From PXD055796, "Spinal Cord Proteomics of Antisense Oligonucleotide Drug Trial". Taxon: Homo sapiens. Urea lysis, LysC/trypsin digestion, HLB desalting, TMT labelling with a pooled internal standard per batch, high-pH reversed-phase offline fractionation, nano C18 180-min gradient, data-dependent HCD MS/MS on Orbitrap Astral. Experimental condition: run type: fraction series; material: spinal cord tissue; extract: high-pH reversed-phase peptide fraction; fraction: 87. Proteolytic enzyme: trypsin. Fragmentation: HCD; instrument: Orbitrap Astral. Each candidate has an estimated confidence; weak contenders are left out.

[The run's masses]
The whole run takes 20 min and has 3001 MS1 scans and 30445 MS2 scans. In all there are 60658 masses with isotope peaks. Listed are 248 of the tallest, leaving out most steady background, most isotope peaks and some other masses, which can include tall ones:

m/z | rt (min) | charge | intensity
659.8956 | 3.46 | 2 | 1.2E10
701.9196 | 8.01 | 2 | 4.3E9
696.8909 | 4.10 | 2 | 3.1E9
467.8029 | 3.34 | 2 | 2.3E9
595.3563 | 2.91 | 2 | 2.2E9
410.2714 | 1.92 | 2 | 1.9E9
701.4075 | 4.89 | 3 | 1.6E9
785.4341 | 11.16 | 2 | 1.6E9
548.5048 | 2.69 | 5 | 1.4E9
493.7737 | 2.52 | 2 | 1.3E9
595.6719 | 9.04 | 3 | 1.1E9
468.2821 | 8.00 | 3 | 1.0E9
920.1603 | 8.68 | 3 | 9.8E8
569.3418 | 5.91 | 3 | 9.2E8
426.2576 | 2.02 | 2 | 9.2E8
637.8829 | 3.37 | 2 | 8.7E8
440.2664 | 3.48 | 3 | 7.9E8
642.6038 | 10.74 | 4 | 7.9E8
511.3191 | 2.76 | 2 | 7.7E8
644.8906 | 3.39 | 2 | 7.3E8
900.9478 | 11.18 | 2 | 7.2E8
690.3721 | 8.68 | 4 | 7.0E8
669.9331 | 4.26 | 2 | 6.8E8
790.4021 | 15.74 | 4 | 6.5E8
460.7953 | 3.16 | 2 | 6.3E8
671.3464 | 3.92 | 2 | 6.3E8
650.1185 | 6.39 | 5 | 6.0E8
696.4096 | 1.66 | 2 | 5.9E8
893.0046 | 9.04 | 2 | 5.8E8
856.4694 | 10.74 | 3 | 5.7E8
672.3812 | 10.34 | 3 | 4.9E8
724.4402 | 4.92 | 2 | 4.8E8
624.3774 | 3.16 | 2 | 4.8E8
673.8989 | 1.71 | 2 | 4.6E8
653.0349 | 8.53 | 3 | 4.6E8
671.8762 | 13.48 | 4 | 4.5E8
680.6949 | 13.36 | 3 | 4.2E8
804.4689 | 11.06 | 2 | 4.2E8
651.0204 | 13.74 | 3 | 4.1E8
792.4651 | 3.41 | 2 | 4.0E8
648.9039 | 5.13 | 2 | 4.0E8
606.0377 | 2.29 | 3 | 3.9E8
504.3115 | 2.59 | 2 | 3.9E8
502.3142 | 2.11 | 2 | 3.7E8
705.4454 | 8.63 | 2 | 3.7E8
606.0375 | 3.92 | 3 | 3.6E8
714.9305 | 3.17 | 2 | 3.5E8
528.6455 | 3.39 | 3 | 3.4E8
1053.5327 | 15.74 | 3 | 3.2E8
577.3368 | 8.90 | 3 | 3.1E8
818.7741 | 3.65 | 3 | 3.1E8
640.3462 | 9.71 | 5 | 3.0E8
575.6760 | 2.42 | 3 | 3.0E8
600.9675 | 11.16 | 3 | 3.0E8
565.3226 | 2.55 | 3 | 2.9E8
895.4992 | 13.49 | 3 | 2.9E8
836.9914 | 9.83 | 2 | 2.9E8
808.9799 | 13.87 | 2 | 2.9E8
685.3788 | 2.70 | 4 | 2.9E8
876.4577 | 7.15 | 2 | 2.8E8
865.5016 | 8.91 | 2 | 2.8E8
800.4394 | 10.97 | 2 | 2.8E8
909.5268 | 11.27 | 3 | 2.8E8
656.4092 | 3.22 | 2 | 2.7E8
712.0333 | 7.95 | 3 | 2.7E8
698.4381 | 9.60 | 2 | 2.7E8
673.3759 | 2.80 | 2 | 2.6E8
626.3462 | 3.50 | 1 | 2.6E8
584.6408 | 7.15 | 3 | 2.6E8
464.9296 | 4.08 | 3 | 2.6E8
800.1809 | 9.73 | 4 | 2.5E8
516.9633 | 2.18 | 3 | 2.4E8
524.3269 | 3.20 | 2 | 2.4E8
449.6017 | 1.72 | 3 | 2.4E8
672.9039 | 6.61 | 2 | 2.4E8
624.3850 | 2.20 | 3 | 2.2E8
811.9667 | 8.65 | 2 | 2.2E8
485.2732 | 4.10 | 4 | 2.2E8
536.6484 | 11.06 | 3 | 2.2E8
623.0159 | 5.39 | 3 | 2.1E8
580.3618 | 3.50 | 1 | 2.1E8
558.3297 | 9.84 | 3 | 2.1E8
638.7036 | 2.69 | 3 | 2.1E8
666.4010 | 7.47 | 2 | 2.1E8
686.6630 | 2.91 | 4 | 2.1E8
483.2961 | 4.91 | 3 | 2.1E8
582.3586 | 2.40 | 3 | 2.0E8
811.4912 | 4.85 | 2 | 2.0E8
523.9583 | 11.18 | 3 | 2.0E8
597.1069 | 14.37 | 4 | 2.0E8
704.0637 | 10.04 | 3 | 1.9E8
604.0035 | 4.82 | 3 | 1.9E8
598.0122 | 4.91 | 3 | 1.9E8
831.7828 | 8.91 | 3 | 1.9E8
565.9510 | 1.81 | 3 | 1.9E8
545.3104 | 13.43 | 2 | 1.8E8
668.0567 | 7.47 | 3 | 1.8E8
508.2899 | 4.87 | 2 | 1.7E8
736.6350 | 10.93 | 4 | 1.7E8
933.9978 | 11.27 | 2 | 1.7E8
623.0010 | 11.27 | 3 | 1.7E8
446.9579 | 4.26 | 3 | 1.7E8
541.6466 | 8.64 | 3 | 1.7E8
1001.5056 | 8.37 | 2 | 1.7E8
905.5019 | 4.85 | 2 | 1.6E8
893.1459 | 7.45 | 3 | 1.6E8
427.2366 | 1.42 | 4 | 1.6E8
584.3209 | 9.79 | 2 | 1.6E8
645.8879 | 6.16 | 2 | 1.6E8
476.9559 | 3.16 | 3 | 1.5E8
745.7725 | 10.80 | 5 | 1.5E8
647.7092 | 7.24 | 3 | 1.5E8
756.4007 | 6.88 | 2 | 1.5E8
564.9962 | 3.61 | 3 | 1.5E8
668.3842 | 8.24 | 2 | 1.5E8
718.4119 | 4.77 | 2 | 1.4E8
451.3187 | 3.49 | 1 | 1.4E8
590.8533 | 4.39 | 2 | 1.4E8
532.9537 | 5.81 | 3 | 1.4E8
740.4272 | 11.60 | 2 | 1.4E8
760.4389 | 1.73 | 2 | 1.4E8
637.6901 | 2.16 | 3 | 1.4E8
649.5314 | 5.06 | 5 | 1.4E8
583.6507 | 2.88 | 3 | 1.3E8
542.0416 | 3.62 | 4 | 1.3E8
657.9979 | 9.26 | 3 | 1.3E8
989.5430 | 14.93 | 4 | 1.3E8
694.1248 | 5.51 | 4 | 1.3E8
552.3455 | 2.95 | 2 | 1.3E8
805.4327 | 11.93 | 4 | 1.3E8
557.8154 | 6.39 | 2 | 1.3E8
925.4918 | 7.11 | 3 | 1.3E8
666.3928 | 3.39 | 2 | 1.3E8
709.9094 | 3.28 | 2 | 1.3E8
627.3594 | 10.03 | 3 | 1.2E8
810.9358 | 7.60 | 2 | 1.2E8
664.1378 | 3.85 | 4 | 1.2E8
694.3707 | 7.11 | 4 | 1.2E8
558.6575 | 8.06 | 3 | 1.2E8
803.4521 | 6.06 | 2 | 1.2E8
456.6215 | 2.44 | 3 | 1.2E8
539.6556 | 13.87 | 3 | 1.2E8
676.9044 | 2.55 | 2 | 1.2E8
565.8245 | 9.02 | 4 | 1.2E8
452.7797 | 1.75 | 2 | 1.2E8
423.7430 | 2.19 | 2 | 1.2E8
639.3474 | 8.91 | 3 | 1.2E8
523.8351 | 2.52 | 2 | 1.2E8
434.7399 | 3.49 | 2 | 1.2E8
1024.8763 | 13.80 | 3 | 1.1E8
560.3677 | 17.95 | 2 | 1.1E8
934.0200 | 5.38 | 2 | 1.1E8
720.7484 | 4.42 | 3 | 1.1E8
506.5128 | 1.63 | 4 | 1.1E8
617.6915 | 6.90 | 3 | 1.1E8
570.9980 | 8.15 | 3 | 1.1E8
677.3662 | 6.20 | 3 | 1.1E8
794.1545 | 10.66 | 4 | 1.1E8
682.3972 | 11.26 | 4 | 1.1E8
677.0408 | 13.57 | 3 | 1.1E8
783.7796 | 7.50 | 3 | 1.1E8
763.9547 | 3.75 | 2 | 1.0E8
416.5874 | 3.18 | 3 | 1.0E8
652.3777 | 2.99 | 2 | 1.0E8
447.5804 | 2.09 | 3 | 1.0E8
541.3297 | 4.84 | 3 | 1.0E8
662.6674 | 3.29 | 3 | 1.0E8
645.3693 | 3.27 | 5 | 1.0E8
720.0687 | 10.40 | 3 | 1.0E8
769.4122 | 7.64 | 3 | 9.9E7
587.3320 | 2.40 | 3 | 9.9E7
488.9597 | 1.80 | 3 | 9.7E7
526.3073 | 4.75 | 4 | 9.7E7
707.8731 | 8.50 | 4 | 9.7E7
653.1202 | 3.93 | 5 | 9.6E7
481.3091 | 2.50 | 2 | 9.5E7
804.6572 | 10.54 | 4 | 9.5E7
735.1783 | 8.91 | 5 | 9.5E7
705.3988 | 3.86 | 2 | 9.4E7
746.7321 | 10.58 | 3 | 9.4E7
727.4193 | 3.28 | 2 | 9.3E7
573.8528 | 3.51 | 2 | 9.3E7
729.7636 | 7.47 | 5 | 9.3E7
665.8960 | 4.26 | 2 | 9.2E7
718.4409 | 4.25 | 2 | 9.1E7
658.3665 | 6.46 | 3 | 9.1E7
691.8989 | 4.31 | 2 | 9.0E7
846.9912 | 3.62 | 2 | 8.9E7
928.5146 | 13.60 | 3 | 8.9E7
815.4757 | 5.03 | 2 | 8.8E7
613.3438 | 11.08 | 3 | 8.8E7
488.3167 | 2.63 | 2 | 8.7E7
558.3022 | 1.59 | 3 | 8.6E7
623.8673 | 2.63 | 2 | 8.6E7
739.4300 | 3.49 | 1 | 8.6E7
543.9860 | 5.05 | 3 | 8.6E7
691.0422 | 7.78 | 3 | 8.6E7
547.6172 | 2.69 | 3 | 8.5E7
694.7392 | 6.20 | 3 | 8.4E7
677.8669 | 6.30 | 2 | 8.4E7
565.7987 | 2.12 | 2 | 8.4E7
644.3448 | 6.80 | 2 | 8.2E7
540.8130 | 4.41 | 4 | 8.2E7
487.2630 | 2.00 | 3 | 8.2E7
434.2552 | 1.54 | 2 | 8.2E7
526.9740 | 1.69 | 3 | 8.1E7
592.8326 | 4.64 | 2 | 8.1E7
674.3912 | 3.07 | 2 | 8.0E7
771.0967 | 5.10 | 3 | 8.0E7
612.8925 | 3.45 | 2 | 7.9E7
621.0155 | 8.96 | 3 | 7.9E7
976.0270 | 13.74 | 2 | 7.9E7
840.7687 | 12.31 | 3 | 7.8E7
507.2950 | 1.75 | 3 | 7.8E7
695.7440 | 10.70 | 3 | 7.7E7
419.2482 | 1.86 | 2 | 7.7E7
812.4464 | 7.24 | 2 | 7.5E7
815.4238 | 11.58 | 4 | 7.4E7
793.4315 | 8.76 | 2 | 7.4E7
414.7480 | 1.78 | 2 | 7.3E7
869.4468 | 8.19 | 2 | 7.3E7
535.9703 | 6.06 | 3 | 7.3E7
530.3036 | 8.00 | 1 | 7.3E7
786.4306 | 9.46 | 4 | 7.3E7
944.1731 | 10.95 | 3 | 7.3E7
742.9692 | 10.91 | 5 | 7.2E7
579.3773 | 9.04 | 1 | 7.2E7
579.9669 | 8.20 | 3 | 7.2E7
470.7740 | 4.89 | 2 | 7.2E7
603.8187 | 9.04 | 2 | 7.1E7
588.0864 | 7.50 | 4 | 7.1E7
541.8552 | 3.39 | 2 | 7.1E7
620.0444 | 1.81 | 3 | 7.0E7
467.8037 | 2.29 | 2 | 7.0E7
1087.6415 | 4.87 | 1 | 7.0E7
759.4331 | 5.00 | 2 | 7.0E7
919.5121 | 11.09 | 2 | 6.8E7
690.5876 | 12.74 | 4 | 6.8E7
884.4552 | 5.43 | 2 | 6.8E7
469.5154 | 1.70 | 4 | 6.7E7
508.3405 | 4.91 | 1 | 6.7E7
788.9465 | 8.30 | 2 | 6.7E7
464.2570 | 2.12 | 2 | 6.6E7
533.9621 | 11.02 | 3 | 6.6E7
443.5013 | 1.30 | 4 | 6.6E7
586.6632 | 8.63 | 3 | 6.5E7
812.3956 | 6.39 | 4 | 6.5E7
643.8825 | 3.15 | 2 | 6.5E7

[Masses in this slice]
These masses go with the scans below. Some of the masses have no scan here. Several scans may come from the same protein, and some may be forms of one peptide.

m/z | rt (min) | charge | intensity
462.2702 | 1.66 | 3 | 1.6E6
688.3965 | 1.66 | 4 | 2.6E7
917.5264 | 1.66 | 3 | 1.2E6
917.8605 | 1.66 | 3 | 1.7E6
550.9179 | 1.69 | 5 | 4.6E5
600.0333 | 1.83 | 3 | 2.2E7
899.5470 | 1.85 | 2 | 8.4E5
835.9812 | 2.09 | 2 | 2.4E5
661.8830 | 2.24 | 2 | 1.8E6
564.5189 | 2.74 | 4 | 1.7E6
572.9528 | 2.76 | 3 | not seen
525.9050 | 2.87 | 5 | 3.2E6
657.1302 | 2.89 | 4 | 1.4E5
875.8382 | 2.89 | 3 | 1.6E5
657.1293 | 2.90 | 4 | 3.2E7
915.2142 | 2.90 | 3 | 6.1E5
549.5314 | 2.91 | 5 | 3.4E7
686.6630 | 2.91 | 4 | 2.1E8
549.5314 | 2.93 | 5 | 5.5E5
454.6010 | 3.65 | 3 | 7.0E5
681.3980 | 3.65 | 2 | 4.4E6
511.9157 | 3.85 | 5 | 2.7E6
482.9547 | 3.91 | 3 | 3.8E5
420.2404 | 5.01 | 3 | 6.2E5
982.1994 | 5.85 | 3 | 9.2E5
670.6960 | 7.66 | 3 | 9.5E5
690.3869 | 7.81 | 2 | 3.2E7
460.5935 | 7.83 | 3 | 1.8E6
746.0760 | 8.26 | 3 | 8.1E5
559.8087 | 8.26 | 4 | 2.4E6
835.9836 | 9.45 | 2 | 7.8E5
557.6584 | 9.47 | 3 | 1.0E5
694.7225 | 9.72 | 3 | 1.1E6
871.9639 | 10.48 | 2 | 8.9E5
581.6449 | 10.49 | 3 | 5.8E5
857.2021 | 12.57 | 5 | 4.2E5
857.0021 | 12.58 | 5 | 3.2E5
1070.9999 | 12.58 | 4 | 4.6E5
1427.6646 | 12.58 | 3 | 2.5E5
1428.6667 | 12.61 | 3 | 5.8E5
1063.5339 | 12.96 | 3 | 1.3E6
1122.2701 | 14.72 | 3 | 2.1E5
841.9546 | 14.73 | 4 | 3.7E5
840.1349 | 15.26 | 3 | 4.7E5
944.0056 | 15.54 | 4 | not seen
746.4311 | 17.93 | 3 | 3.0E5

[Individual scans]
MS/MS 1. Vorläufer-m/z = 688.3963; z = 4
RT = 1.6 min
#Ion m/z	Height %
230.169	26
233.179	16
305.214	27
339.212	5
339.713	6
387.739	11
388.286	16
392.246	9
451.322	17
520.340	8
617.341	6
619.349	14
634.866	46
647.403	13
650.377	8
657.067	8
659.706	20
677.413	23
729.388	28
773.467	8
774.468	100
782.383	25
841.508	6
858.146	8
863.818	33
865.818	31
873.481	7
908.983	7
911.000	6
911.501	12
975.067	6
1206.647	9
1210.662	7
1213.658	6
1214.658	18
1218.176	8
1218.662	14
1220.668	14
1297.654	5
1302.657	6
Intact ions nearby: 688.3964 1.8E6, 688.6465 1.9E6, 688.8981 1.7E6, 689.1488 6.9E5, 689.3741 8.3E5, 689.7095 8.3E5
Candidate peptides:
1) (+304.21)-SSSTDQK(+304.21)DSK(+304.21)PPEK(+304.21) [90%]
What each peak is: 305.214 tag ion, 339.212 y3++, 387.739 y4++, 392.246 b1, 451.322 y1, 520.340 internal SK(+304.21), 647.403 y6++, 657.067 y9+++, 659.706 b10+++, 677.413 y3, 729.388 b8++, 774.468 y4, 782.383 b5

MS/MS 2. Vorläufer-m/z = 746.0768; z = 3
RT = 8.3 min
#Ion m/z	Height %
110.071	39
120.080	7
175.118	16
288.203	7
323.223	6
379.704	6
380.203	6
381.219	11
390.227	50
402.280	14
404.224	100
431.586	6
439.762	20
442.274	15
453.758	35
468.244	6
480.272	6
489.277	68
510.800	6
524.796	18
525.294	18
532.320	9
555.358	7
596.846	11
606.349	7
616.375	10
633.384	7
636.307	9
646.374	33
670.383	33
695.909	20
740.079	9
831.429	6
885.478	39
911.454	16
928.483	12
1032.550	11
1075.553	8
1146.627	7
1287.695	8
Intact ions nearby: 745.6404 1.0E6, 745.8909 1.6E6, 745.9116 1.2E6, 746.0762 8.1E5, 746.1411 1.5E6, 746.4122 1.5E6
Candidate peptides:
1) (+304.21)-HLDHVAALFPGDVDR(+0.98)LR [90%]
What each peak is: 110.071 imm H, 120.080 imm F, 175.118 y1, 288.203 y2, 404.224 b4++, 442.274 b1, 453.758 b5++, 480.272 b6-H2O++, 489.277 b6++, 524.796 b7++, 525.294 b7++ M+1, 555.358 b2, 670.383 b3, 740.079 precursor-H2O+++, 831.429 y7, 911.454 y8-NH3, 928.483 y8, 1075.553 y9

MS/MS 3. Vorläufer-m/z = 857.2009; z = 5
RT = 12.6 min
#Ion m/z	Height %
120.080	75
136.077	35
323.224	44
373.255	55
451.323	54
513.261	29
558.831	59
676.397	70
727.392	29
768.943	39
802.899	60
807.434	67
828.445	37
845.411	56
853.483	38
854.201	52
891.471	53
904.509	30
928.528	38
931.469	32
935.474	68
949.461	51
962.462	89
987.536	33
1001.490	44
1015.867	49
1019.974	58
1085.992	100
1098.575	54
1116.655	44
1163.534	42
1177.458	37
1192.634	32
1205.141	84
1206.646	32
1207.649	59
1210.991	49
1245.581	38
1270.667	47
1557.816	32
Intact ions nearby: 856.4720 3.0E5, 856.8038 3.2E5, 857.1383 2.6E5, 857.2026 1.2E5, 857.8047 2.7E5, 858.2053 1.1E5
Candidate peptides:
1) (+304.21)-LSGNMFSTGSGNTYAYGVMDSGYRPNLSPEEAYDLGR at M+1 [60%]
What each peak is: 120.080 imm F, 136.077 imm Y, 676.397 b4, 807.434 b5, 962.462 y17++, 1019.974 y18++, 1163.534 y21++

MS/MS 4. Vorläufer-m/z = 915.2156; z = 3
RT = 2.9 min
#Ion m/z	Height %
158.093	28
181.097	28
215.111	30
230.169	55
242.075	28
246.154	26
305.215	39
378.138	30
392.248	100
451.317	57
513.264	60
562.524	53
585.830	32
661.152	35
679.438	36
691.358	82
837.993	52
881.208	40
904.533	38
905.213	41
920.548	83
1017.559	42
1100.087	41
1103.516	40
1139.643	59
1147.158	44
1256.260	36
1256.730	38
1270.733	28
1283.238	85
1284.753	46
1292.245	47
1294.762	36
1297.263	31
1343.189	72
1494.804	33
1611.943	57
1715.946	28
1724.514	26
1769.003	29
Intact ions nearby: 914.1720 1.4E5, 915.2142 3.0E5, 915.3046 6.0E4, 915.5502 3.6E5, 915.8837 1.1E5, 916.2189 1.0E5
Candidate peptides:
1) (+304.21)-SPVK(+304.21)EEEK(+304.21)PQEVK(+304.21) [90%]
What each peak is: 392.248 b1, 451.317 y1, 679.438 y3, 904.533 y5, 920.548 b8++, 1147.158 b12++

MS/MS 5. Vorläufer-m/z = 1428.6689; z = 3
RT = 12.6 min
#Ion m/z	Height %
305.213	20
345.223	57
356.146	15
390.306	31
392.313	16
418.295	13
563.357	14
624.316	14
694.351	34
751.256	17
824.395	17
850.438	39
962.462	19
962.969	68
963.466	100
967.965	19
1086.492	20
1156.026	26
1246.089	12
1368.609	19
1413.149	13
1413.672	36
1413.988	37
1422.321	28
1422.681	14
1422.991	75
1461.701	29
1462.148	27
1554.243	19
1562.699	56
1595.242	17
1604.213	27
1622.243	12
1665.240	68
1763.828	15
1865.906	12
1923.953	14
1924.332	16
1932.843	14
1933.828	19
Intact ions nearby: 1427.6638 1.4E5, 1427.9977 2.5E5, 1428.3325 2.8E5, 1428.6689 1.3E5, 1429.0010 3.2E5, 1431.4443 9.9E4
Candidate peptides:
1) (+304.21)-LSGNMFSTGSGNTYAYGVMDSGYRPNLSPEEAYDLGR at M+3 [55%]
What each peak is: 305.213 tag ion, 345.223 y3, 390.306 a1, 418.295 b1, 694.351 y6, 962.462 y17++, 962.969 y17++ M+1, 963.466 y17++ M+2

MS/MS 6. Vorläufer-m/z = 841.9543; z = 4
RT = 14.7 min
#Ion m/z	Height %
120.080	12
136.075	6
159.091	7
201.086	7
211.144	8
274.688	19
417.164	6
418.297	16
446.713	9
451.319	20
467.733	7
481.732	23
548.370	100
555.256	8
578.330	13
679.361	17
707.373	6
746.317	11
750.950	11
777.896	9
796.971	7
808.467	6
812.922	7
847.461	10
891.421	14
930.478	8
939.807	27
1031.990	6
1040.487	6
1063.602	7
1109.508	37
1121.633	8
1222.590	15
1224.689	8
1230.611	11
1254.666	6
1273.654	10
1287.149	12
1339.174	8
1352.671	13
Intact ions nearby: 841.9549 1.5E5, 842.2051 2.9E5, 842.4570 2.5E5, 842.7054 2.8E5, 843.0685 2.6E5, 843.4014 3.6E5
Candidate peptides:
1) (+304.21)-IC(+57.02)EDSAEILDSDVLDRPLNIMIPK(+304.21) [90%]
What each peak is: 201.086 internal AE, 211.144 internal PL, 274.688 y2++, 418.297 b1, 451.319 y1, 548.370 y2, 578.330 b2, 707.373 b3, 750.950 y10++, 891.421 b5-H2O, 1063.602 y16-NH3++, 1109.508 b7, 1222.590 b8, 1230.611 b19++, 1287.149 b20++, 1352.671 b21++

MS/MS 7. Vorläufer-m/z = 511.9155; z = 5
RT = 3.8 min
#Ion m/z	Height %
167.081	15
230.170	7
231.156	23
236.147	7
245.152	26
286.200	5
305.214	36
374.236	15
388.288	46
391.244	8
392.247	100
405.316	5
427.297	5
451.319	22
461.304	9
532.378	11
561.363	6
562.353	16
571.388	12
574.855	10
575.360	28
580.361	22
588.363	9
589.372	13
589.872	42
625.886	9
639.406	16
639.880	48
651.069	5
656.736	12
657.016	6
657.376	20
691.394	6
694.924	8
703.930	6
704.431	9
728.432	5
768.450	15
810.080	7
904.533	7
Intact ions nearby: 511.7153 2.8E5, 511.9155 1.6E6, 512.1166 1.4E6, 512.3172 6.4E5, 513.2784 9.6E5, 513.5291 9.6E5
Candidate peptides:
1) (+304.21)-SPVK(+304.21)EEVK(+304.21)S(-18.01)PEK(+304.21) [80%]
2) (+304.21)-SPVK(+304.21)EEVK(+304.21)SPE(-18.01)K(+304.21) [10%]
The fragments leave the site open.
What each peak is for the first candidate: 167.081 internal S(-18.01)P, 305.214 tag ion, 392.247 b1, 451.319 y1, 461.304 a2, 532.378 internal VK(+304.21), 562.353 y2-H2O, 575.360 b5++, 580.361 y2, 588.363 b3, 589.872 y5++, 639.406 y6++, 639.880 b6++, 656.736 y9+++, 691.394 internal K(+304.21)EE, 694.924 y7-H2O++, 703.930 y7++, 704.431 y7++ M+1, 728.432 y4-H2O, 768.450 y8++

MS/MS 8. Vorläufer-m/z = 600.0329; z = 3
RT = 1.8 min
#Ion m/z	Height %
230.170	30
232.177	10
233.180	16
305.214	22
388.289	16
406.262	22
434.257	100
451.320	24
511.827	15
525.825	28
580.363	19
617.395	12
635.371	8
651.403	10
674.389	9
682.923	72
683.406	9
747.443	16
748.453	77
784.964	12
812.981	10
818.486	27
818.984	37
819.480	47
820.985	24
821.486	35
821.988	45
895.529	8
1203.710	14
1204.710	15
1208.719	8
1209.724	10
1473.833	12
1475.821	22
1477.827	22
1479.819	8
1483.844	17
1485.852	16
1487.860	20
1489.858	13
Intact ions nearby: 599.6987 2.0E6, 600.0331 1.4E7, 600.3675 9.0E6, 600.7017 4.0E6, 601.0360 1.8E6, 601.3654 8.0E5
Candidate peptides:
1) (+304.21)-EPSK(+304.21)PAEK(+304.21) [99%]
What each peak is: 305.214 tag ion, 406.262 a1, 434.257 b1, 451.320 y1, 525.825 b4++, 580.363 y2, 617.395 internal PSK(+304.21), 651.403 y3, 674.389 b7++, 682.923 y7++, 748.453 y4

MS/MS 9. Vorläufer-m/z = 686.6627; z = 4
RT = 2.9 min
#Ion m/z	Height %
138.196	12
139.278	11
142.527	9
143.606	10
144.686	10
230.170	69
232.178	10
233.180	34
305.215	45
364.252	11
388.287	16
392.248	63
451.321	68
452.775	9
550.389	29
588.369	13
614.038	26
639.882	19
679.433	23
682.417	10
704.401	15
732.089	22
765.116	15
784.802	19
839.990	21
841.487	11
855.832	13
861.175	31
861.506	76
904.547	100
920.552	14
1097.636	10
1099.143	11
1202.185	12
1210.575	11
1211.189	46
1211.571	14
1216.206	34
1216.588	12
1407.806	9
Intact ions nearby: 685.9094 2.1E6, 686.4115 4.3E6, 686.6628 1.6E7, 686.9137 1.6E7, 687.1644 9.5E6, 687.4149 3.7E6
Same neutral mass as scan 4, at another charge and at about the same time. Shared peaks include that scan's b1, b8++, y1, y3 and y5.
Candidate peptides:
1) (+304.21)-SPVK(+304.21)EEEK(+304.21)PQEVK(+304.21) [99%]
What each peak is: 305.215 tag ion, 364.252 a1, 392.248 b1, 451.321 y1, 452.775 y5++, 550.389 y2, 588.369 b3, 614.038 b8+++, 639.882 b6++, 679.433 y3, 682.417 precursor-NH3++++, 704.401 b7++, 732.089 b11+++, 765.116 b12+++, 784.802 y12+++, 904.547 y5, 920.552 b8++, 1097.636 b11++, 1407.806 b7

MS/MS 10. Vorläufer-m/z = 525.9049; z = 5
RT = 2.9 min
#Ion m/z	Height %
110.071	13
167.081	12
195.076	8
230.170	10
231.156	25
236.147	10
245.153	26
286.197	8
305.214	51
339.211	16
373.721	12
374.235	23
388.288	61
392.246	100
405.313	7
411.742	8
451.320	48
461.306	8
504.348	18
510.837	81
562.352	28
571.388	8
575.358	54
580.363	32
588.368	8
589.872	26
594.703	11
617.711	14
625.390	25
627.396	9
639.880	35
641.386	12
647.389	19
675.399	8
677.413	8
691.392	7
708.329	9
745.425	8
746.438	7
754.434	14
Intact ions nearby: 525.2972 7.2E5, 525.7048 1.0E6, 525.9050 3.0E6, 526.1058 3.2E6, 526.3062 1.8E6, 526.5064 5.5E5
Candidate peptides:
1) (+304.21)-SPVK(+304.21)EEAK(+304.21)S(+79.97)PEK(+304.21) [99%]
What each peak is: 305.214 tag ion, 339.211 y3++, 373.721 y4-H3PO4++, 392.246 b1, 451.320 y1, 461.306 a2, 504.348 internal AK(+304.21), 510.837 b4++, 562.352 y2-H2O, 575.358 b5++, 580.363 y2, 588.368 b3, 589.872 y5-H3PO4++, 594.703 b8+++, 625.390 y6-H3PO4++, 639.880 b6++, 675.399 b7++, 677.413 y3, 691.392 internal K(+304.21)EE, 745.425 y11+++, 746.438 y4-H3PO4, 754.434 y8-H3PO4++

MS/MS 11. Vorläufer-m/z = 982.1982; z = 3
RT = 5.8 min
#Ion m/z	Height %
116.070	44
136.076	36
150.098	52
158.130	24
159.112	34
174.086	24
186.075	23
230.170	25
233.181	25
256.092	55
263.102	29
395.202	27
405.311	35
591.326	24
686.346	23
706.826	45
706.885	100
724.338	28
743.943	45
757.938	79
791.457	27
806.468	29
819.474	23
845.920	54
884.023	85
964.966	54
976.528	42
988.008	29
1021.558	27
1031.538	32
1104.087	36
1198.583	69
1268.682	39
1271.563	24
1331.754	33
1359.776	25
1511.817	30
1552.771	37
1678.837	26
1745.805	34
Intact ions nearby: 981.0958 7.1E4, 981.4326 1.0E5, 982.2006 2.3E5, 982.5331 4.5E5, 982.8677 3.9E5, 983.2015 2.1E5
Candidate peptides:
1) (+304.21)-QASVTYQK(+304.21)PDK(+304.21)QEEFYA [60%]
What each peak is: 136.076 imm Y, 757.938 b8++, 791.457 b5, 806.468 b9++, 976.528 precursor-NH3+++

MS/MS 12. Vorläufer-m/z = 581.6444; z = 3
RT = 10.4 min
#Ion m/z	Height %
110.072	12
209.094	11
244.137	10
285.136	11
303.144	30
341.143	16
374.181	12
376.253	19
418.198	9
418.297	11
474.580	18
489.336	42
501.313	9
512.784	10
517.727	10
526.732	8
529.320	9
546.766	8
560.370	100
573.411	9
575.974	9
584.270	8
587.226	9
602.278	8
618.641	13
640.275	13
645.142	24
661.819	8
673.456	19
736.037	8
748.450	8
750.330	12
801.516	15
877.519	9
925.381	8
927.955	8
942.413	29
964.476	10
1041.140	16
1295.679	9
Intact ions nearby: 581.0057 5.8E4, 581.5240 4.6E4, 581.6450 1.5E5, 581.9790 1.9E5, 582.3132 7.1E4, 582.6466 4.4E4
Candidate peptides:
1) (+304.21)-AIALQPENPMAHF [99%]
What each peak is: 110.072 imm H, 285.136 y2-H2O, 303.144 y2, 341.143 internal PEN, 374.181 y3, 376.253 b1, 489.336 b2, 526.732 y9-H2O++, 560.370 b3, 575.974 precursor-NH3+++, 602.278 y5, 640.275 internal PENPMA, 673.456 b4, 801.516 b5, 925.381 y8-NH3, 942.413 y8

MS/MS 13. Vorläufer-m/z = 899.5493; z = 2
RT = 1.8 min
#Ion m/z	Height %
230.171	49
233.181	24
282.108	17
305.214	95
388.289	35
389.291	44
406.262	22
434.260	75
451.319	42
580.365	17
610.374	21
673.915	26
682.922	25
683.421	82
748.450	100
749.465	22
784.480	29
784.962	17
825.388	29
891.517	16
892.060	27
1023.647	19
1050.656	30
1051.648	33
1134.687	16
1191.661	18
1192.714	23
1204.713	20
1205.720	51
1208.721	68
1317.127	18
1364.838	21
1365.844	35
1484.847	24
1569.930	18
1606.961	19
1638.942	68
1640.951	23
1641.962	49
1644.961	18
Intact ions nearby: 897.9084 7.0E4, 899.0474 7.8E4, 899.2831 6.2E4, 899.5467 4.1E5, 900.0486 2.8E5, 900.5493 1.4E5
Same neutral mass as scan 8, in a different charge state and at about the same time. The peaks in common include scan 8's b1, y1, y2, y4 and y7++.
Candidate peptides:
1) (+304.21)-EPSK(+304.21)PAEK(+304.21) [95%]
What each peak is: 305.214 tag ion, 406.262 a1, 434.260 b1, 451.319 y1, 580.365 y2, 673.915 y7-H2O++, 682.922 y7++, 748.450 y4, 1050.656 b4, 1364.838 y7, 1365.844 y7 M+1

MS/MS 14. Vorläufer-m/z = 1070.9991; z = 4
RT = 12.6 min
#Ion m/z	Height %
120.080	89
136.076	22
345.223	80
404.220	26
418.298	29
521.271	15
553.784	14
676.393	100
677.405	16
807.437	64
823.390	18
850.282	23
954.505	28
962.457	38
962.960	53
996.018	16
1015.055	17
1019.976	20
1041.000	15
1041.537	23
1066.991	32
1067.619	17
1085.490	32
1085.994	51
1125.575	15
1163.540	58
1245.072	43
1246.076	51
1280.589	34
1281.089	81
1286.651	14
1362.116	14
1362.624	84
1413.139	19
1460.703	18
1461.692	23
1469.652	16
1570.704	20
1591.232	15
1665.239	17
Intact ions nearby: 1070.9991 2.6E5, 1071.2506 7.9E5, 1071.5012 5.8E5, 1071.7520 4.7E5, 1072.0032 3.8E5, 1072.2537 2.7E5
Candidate peptides:
1) (+304.21)-LSGNMFSTGSGNTYAYGVMDSGYRPNLSPEEAYDLGR [90%]
What each peak is: 120.080 imm F, 136.076 imm Y, 345.223 y3, 418.298 b1, 676.393 b4, 807.437 b5, 823.390 y7, 954.505 b6, 962.457 y17++, 962.960 y17++ M+1, 1019.976 y18++, 1041.537 b7, 1085.490 y19++, 1085.994 y19++ M+1, 1125.575 b8-NH3, 1163.540 y21++, 1245.072 y22++, 1280.589 y23++, 1281.089 y23++ M+1, 1286.651 b10, 1362.116 y24++, 1460.703 y13, 1469.652 y26++

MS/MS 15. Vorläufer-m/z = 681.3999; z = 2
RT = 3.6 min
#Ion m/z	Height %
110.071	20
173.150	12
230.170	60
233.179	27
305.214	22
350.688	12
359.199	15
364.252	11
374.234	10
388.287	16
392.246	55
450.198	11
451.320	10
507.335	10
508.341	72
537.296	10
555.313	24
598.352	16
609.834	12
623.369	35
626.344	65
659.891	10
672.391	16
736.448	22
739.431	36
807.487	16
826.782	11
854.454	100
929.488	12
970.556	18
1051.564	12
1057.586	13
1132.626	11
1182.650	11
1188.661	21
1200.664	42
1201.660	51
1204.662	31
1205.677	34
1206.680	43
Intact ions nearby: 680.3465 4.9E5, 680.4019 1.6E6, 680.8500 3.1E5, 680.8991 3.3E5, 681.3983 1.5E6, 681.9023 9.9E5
Candidate peptides:
1) (+304.21)-SYALDGK(+304.21) [99%]
What each peak is: 305.214 tag ion, 364.252 a1, 392.246 b1, 451.320 y1, 508.341 y2, 537.296 b2-H2O, 555.313 b2, 598.352 a3, 623.369 y3, 626.344 b3, 672.391 precursor-H2O++, 736.448 y4, 739.431 b4, 807.487 y5, 854.454 b5, 970.556 y6

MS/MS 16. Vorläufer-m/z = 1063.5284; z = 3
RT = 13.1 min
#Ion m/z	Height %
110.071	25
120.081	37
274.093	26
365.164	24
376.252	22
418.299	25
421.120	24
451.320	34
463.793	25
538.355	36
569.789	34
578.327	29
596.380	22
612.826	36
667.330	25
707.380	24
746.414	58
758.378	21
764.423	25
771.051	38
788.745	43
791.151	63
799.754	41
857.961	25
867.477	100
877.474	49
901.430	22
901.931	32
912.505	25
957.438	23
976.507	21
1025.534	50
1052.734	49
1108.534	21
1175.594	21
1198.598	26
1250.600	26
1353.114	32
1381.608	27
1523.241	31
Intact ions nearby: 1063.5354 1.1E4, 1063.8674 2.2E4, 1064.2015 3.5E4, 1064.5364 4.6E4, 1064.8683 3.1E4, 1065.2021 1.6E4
Candidate peptides:
1) (+304.21)-LC(+57.02)VSFNNQEYNQFC(+57.02)VIEEASK(+304.21) at M+1 [90%]
What each peak is: 120.081 imm F, 418.299 b1, 451.320 y1, 538.355 y2, 578.327 b2, 746.414 b4-H2O, 764.423 b4, 867.477 y5, 1025.534 b6, 1250.600 b8-NH3

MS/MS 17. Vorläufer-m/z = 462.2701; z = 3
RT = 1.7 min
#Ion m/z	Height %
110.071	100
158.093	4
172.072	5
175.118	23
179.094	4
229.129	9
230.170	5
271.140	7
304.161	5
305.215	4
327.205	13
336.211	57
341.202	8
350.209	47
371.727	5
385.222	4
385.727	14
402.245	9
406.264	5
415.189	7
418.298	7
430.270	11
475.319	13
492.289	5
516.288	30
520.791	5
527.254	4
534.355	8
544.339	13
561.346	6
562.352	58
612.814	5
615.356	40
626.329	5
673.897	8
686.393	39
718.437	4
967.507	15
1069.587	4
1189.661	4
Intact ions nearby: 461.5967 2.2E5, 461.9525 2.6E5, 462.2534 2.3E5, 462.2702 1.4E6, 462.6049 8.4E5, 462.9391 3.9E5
Candidate peptides:
1) (+304.21)-IGSHAVNGVAR [99%]
What each peak is: 110.071 imm H, 158.093 y1-NH3, 172.072 internal NG, 175.118 y1, 229.129 y2-NH3, 271.140 internal VNG, 305.215 tag ion, 341.202 b4-H2O++, 350.209 b4++, 385.222 y4-NH3, 385.727 b5++, 402.245 y4, 418.298 b1, 475.319 b2, 516.288 y5, 520.791 b8++, 534.355 a3, 544.339 b3-H2O, 562.352 b3, 615.356 y6, 686.393 y7, 967.507 y10

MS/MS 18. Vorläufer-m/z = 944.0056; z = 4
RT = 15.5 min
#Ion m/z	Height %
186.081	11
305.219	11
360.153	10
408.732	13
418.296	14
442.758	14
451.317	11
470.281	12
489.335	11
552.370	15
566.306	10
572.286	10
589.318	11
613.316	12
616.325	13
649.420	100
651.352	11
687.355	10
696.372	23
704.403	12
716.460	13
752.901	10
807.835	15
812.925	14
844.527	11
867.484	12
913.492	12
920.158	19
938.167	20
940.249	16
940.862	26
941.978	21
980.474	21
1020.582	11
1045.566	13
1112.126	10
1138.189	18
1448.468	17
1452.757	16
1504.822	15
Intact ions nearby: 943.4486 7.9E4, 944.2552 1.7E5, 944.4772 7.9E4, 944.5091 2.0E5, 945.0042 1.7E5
Candidate peptides:
1) (+304.21)-LAINQGM(+15.99)EVDLVTGLAIEEAC(+57.02)YAQTIPTK(+304.21) [90%]
What each peak is: 418.296 b1, 451.317 y1, 489.335 b2, 552.370 y2, 649.420 y3, 716.460 b4, 844.527 b5, 1504.822 b11

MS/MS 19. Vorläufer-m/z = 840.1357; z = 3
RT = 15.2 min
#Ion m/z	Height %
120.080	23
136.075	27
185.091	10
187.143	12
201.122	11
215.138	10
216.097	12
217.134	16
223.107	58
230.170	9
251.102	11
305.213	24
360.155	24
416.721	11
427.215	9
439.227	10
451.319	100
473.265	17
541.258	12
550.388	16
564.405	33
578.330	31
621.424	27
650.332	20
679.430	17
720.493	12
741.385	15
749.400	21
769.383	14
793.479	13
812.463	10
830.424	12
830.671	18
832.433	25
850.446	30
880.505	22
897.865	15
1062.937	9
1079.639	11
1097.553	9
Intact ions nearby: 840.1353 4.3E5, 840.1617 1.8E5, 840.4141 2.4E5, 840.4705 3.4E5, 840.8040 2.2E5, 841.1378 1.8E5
Candidate peptides:
1) (+304.21)-DETVTIETVFPFDVAVK(+304.21) [99%]
What each peak is: 120.080 imm F, 305.213 tag ion, 360.155 internal PFD, 451.319 y1, 550.388 y2, 621.424 y3, 650.332 b3, 720.493 y4, 749.400 b4, 832.433 b5-H2O, 850.446 b5, 1079.639 y7

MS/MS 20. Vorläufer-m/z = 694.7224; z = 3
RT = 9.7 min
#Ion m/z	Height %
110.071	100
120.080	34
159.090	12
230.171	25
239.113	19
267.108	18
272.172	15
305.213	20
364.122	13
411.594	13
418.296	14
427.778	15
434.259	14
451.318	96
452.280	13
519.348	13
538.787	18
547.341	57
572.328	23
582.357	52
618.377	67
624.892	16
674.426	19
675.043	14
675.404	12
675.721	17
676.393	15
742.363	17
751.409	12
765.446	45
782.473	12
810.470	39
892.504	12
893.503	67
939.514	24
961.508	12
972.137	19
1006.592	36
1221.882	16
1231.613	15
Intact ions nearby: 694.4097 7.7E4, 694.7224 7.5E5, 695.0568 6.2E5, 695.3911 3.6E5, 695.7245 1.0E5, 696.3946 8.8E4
Candidate peptides:
1) (+304.21)-EIAFQLHEDLMK(+304.21) [99%]
What each peak is: 110.071 imm H, 120.080 imm F, 239.113 internal HE-CO, 267.108 internal HE, 305.213 tag ion, 434.259 b1, 451.318 y1, 519.348 a2, 538.787 y6++, 547.341 b2, 572.328 b7++, 582.357 y2, 618.377 b3, 765.446 b4, 810.470 y4, 893.503 b5, 939.514 y5, 1006.592 b6

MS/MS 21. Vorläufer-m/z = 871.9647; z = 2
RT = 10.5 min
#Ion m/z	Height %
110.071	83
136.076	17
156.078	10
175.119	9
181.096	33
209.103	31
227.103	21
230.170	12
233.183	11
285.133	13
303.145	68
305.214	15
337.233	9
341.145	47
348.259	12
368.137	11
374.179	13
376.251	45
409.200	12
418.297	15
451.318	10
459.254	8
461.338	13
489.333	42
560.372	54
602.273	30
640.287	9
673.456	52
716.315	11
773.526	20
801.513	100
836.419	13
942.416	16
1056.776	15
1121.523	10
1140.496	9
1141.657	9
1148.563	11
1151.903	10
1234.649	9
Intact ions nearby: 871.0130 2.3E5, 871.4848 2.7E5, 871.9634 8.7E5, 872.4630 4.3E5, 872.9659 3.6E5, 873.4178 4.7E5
Same neutral mass as scan 12, at another charge and at about the same time. The peaks in common include scan 12's b2, b3, b4, b5, y2, y3, y5 and y8.
Candidate peptides:
1) (+304.21)-AIALQPENPMAHF [99%]
What each peak is: 110.071 imm H, 209.103 internal AH, 227.103 internal PE, 285.133 y2-H2O, 303.145 y2, 305.214 tag ion, 341.145 internal PEN, 348.259 a1, 374.179 y3, 376.251 b1, 461.338 a2, 489.333 b2, 560.372 b3, 602.273 y5, 673.456 b4, 716.315 y6, 801.513 b5, 942.416 y8, 1141.657 b8

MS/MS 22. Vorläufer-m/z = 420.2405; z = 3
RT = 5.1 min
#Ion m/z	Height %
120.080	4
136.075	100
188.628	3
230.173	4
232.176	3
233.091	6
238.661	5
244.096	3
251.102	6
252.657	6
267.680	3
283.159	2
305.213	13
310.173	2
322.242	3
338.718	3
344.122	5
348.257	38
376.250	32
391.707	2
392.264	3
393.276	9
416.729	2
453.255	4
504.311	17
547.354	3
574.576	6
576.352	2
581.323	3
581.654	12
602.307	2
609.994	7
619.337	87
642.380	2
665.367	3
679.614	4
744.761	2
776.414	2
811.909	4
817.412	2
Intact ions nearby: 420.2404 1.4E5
Candidate peptides: no confident match

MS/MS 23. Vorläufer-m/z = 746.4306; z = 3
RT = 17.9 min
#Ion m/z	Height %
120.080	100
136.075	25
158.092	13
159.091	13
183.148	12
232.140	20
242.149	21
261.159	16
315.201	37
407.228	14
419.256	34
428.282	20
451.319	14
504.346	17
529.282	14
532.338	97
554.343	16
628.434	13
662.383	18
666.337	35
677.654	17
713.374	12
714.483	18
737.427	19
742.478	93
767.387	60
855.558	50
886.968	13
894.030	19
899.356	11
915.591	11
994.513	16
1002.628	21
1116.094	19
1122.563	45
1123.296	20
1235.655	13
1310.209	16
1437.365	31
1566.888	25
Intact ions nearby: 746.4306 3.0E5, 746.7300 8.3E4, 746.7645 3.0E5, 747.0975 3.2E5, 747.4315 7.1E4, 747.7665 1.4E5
Candidate peptides:
1) (+304.21)-NIPLLFLQNITGFMVGR [99%]
What each peak is: 120.080 imm F, 158.092 y1-NH3, 232.140 y2, 242.149 internal LQ, 261.159 internal LF, 419.256 b1, 504.346 a2, 532.338 b2, 666.337 y6, 714.483 a4, 742.478 b4, 767.387 y7, 855.558 b5, 994.513 y9, 1002.628 b6, 1122.563 y10, 1235.655 y11

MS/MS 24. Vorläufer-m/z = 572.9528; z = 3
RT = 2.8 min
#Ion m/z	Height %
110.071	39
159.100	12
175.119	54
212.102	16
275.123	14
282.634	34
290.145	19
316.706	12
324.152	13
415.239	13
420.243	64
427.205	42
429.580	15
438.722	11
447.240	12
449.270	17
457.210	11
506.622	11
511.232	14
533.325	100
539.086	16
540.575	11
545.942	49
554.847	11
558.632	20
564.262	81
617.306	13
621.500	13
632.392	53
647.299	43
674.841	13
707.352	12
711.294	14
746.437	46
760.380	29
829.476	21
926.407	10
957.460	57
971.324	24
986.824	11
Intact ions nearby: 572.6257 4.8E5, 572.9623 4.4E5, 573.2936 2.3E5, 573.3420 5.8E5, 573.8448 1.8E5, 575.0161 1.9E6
Candidate peptides:
1) (+304.21)-DIVNM(+15.99)LM(+15.99)HHDR [99%]
What each peak is: 110.071 imm H, 175.119 y1, 275.123 internal HH, 282.634 y4++, 290.145 y2, 420.243 b1, 427.205 y3, 533.325 b2, 564.262 y4, 632.392 b3, 647.299 y5-CH4SO, 711.294 y5, 746.437 b4, 760.380 y6-CH4SO, 829.476 b5-CH4SO

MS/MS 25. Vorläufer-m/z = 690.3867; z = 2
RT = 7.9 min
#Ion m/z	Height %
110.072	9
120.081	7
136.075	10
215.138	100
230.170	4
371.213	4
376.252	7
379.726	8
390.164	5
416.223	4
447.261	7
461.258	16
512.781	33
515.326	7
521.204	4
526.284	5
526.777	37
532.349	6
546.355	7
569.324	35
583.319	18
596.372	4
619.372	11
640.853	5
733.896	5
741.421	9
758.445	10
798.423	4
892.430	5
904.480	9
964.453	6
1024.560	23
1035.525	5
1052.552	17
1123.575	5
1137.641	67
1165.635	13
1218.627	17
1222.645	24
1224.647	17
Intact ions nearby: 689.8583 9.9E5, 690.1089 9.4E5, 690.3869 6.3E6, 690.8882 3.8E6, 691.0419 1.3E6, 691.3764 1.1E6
Candidate peptides:
1) (+304.21)-ARPEYMLPV [99%]
What each peak is: 136.075 imm Y, 215.138 y2, 371.213 b4-NH3++, 376.252 b1, 379.726 b4++, 390.164 internal PEY, 461.258 b5++, 515.326 b2-NH3, 521.204 internal PEYM, 526.777 b6++, 532.349 b2, 583.319 b7++, 741.421 b4-NH3, 758.445 b4, 904.480 b5-NH3, 1024.560 a6, 1035.525 b6-NH3, 1052.552 b6, 1137.641 a7, 1165.635 b7

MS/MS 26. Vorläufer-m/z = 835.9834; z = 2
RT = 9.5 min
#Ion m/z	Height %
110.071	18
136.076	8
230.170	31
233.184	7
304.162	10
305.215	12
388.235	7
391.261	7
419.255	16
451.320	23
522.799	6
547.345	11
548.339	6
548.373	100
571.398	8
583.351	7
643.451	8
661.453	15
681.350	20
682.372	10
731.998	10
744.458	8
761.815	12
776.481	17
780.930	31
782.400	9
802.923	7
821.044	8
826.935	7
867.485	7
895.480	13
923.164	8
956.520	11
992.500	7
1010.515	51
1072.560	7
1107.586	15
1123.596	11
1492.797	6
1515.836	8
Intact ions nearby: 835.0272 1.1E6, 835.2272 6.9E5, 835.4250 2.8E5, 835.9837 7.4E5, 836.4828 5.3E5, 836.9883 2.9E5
Candidate peptides:
1) (+304.21)-NFDTLDLPK(+304.21) [99%]
What each peak is: 305.215 tag ion, 391.261 a1, 419.255 b1, 451.320 y1, 548.373 y2, 661.453 y3, 681.350 b3, 776.481 y4, 782.400 b4, 867.485 a5, 895.480 b5, 992.500 b6-H2O, 1010.515 b6, 1123.596 b7

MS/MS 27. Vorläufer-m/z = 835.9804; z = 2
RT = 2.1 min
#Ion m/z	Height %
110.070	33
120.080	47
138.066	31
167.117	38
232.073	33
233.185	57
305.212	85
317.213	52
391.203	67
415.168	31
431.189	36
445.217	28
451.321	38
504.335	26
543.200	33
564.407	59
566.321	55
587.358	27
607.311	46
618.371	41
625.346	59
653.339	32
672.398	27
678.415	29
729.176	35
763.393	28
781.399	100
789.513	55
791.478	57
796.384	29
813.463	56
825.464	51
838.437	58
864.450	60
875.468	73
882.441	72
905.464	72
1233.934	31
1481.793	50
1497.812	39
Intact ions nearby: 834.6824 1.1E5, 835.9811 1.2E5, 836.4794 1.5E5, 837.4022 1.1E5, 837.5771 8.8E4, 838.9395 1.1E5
Candidate peptides:
1) (+304.21)-SSSSQTQPLK(+304.21) [65%]
2) (+304.21)-SSSSQTPQLK(+304.21) [30%]
The order of two neighbouring residues is in doubt.
What each peak is for the first candidate: 305.212 tag ion, 451.321 y1, 564.407 y2, 566.321 b3, 625.346 a4, 653.339 b4, 763.393 b5-H2O, 781.399 b5, 789.513 y4, 864.450 b6-H2O, 882.441 b6

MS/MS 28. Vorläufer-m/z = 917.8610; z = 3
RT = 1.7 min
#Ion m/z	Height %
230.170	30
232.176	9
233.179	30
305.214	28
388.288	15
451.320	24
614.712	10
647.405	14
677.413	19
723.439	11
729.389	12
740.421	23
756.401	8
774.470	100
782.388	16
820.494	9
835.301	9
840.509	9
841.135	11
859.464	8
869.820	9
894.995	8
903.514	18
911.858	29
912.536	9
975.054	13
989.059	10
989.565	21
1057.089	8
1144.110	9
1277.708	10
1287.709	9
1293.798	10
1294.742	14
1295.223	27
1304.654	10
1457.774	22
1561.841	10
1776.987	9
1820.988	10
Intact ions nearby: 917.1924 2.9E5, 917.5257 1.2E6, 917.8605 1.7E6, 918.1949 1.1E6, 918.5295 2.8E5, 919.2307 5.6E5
Candidate peptides:
1) (+304.21)-SSSTDQK(+304.21)DSK(+304.21)PPEK(+304.21) at M+1 [85%]
What each peak is: 305.214 tag ion, 451.320 y1, 647.405 y6++, 677.413 y3, 729.389 b8++, 774.470 y4, 782.388 b5, 911.858 precursor-NH3+++, 989.059 b10++, 989.565 b10++ M+1, 1293.798 y6, 1457.774 b8

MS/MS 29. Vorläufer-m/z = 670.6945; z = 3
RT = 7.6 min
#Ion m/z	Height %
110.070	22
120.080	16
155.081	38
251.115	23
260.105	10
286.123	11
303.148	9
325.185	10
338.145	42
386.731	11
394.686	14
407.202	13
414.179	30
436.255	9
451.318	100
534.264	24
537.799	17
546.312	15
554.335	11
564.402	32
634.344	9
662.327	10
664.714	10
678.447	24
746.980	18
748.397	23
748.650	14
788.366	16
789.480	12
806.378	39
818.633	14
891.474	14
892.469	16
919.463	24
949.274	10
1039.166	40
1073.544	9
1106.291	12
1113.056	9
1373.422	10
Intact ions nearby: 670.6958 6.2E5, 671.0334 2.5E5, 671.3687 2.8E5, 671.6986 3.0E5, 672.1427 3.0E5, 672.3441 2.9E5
Candidate peptides:
1) (+42.01)-AHSPVQSGLPGMQNLK(+304.21) [99%]
What each peak is: 110.070 imm H, 155.081 internal PG, 251.115 b2, 260.105 internal MQ, 286.123 internal PGM, 325.185 internal PVQ, 338.145 b3, 394.686 b8-H2O++, 414.179 internal PGMQ, 451.318 y1, 534.264 b5, 537.799 y7-NH3++, 546.312 y7++, 564.402 y2, 662.327 b6, 678.447 y3, 788.366 b8-H2O, 789.480 y4-NH3, 806.378 b8, 891.474 a9, 892.469 a9 M+1, 919.463 b9, 1073.544 b11

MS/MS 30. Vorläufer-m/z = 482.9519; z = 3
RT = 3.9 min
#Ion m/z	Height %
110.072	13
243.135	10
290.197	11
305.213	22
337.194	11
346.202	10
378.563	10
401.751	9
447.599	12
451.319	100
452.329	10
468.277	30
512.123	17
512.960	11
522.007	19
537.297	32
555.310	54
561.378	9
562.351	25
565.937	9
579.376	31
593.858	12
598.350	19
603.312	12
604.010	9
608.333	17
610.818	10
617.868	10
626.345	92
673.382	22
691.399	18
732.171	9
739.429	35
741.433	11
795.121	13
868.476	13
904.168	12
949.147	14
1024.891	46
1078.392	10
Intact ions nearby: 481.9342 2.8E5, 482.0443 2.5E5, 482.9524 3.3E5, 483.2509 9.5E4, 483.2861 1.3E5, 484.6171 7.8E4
Candidate peptides:
1) (+304.21)-YSALEQK(+304.21) [99%]
What each peak is: 243.135 internal LE, 290.197 y2++, 305.213 tag ion, 346.202 y3-NH3++, 451.319 y1, 468.277 b1, 537.297 b2-H2O, 555.310 b2, 562.351 y2-NH3, 579.376 y2, 598.350 a3, 608.333 b3-H2O, 626.345 b3, 691.399 y3-NH3, 739.429 b4, 868.476 b5

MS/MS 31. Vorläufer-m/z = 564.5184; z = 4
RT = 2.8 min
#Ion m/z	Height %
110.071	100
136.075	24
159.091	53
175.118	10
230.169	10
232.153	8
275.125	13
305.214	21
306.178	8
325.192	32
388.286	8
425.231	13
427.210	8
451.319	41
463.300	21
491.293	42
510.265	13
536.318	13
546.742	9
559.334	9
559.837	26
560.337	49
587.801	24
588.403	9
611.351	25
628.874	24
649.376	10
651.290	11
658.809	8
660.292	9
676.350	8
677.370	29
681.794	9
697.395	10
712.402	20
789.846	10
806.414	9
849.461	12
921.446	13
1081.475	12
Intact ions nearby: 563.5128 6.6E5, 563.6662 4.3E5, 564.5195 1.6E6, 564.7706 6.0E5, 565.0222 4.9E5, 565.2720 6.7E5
Candidate peptides:
1) (+304.21)-WWEDC(+57.02)HTSHTC(+57.02)K(+304.21) [99%]
What each peak is: 110.071 imm H, 159.091 imm W, 305.214 tag ion, 306.178 y2++, 425.231 y4++, 451.319 y1, 463.300 a1, 491.293 b1, 510.265 y6-H2O++, 587.801 y7++, 611.351 y2, 649.376 a2, 651.290 b7-H2O++, 658.809 y8-H2O++, 660.292 b7++, 677.370 b2, 712.402 y3, 789.846 y10++, 806.414 b3, 849.461 y4, 921.446 b4, 1081.475 b5

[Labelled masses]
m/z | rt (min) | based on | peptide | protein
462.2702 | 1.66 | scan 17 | (+304.21)-IGSHAVNGVAR | PYGB
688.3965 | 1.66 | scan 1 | (+304.21)-SSSTDQK(+304.21)DSK(+304.21)PPEK(+304.21) | NEFH
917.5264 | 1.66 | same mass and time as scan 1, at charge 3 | (+304.21)-SSSTDQK(+304.21)DSK(+304.21)PPEK(+304.21) | NEFH
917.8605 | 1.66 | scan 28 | (+304.21)-SSSTDQK(+304.21)DSK(+304.21)PPEK(+304.21) at M+1 | NEFH
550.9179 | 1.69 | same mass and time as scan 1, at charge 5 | (+304.21)-SSSTDQK(+304.21)DSK(+304.21)PPEK(+304.21) | NEFH
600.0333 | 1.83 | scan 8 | (+304.21)-EPSK(+304.21)PAEK(+304.21) | NEFH
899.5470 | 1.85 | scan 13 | (+304.21)-EPSK(+304.21)PAEK(+304.21) | NEFH
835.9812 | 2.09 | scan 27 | (+304.21)-SSSSQTQPLK(+304.21) (uncertain) | GOLGB1, if the peptide is right
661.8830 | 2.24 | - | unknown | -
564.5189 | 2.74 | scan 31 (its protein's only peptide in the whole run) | (+304.21)-WWEDC(+57.02)HTSHTC(+57.02)K(+304.21) | FOLR2 (rests on one peptide)
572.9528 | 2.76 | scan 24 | (+304.21)-DIVNM(+15.99)LM(+15.99)HHDR | PYGB (or a close relative)
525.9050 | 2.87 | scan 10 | (+304.21)-SPVK(+304.21)EEAK(+304.21)S(+79.97)PEK(+304.21) | NEFH
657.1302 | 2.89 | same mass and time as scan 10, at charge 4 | (+304.21)-SPVK(+304.21)EEAK(+304.21)S(+79.97)PEK(+304.21) | NEFH
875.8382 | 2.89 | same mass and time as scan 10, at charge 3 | (+304.21)-SPVK(+304.21)EEAK(+304.21)S(+79.97)PEK(+304.21) | NEFH
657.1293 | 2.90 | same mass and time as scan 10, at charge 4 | (+304.21)-SPVK(+304.21)EEAK(+304.21)S(+79.97)PEK(+304.21) | NEFH
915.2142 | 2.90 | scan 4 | (+304.21)-SPVK(+304.21)EEEK(+304.21)PQEVK(+304.21) | NEFH
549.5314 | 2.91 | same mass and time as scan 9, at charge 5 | (+304.21)-SPVK(+304.21)EEEK(+304.21)PQEVK(+304.21) | NEFH
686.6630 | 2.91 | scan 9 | (+304.21)-SPVK(+304.21)EEEK(+304.21)PQEVK(+304.21) | NEFH
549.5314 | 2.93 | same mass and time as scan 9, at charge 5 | (+304.21)-SPVK(+304.21)EEEK(+304.21)PQEVK(+304.21) | NEFH
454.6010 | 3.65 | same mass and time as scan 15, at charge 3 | (+304.21)-SYALDGK(+304.21) | RMDN3
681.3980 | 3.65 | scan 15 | (+304.21)-SYALDGK(+304.21) | RMDN3
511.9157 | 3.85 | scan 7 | (+304.21)-SPVK(+304.21)EEVK(+304.21)S(-18.01)PEK(+304.21) (site uncertain) | NEFH
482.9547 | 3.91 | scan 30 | (+304.21)-YSALEQK(+304.21) | GOLGB1
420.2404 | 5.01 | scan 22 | unknown | -
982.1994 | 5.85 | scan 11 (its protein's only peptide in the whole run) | (+304.21)-QASVTYQK(+304.21)PDK(+304.21)QEEFYA (uncertain) | SDC3, if the peptide is right (rests on one peptide)
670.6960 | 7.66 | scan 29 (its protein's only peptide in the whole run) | (+42.01)-AHSPVQSGLPGMQNLK(+304.21) | STK24 (rests on one peptide)
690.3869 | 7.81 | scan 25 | (+304.21)-ARPEYMLPV | PYGB
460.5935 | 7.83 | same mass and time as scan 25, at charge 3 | (+304.21)-ARPEYMLPV | PYGB
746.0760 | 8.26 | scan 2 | (+304.21)-HLDHVAALFPGDVDR(+0.98)LR | PYGB
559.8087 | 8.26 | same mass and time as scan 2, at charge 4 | (+304.21)-HLDHVAALFPGDVDR(+0.98)LR | PYGB
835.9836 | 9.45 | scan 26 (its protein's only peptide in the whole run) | (+304.21)-NFDTLDLPK(+304.21) | ARVCF (rests on one peptide)
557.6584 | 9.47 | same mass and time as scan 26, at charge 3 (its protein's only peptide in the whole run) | (+304.21)-NFDTLDLPK(+304.21) | ARVCF (rests on one peptide)
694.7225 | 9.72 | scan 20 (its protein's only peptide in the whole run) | (+304.21)-EIAFQLHEDLMK(+304.21) | SRGAP1 (rests on one peptide)
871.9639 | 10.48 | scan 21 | (+304.21)-AIALQPENPMAHF | RMDN3
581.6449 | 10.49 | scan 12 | (+304.21)-AIALQPENPMAHF | RMDN3
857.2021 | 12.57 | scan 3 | (+304.21)-LSGNMFSTGSGNTYAYGVMDSGYRPNLSPEEAYDLGR at M+1 (uncertain) | PSMB8, if the peptide is right
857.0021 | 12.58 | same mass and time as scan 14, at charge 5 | (+304.21)-LSGNMFSTGSGNTYAYGVMDSGYRPNLSPEEAYDLGR | PSMB8
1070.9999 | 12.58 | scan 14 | (+304.21)-LSGNMFSTGSGNTYAYGVMDSGYRPNLSPEEAYDLGR | PSMB8
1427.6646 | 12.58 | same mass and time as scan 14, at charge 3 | (+304.21)-LSGNMFSTGSGNTYAYGVMDSGYRPNLSPEEAYDLGR | PSMB8
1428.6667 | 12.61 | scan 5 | (+304.21)-LSGNMFSTGSGNTYAYGVMDSGYRPNLSPEEAYDLGR at M+3 (uncertain) | PSMB8, if the peptide is right
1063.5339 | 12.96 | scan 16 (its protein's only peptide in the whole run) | (+304.21)-LC(+57.02)VSFNNQEYNQFC(+57.02)VIEEASK(+304.21) at M+1 | TRAPPC11 (rests on one peptide)
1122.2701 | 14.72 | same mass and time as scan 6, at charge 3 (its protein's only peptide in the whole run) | (+304.21)-IC(+57.02)EDSAEILDSDVLDRPLNIMIPK(+304.21) | TNPO1 (rests on one peptide)
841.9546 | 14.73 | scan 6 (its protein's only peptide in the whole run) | (+304.21)-IC(+57.02)EDSAEILDSDVLDRPLNIMIPK(+304.21) | TNPO1 (rests on one peptide)
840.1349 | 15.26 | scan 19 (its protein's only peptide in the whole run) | (+304.21)-DETVTIETVFPFDVAVK(+304.21) | TRAPPC11 (rests on one peptide)
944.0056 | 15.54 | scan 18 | (+304.21)-LAINQGM(+15.99)EVDLVTGLAIEEAC(+57.02)YAQTIPTK(+304.21) | AUH
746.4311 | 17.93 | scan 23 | (+304.21)-NIPLLFLQNITGFMVGR | MCCC2

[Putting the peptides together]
- Scans 1, 4, 7, 8, 9, 10, 13 and 28: 5 peptides of Neurofilament heavy polypeptide (NEFH, P12036). These scans cover residues 696-707, 787-798, 822-834, 940-947 and 997-1010 of its 1020 residues.
- Scans 2, 17, 24 and 25: 4 peptides of Glycogen phosphorylase, brain form (PYGB, P11216). These scans cover residues 193-201, 411-427, 448-458 and 761-771 of its 843 residues. 1 of the peptides could also come from a close relative.
- Scans 12, 15 and 21: 2 peptides of Regulator of microtubule dynamics protein 3 (RMDN3, Q96TC7). These scans cover residues 299-305 and 355-367 of its 470 residues.
- Scans 16 and 19: 2 peptides of Trafficking protein particle complex subunit 11 (TRAPPC11, Q7Z392). These scans cover residues 624-644 and 877-893 of its 1133 residues.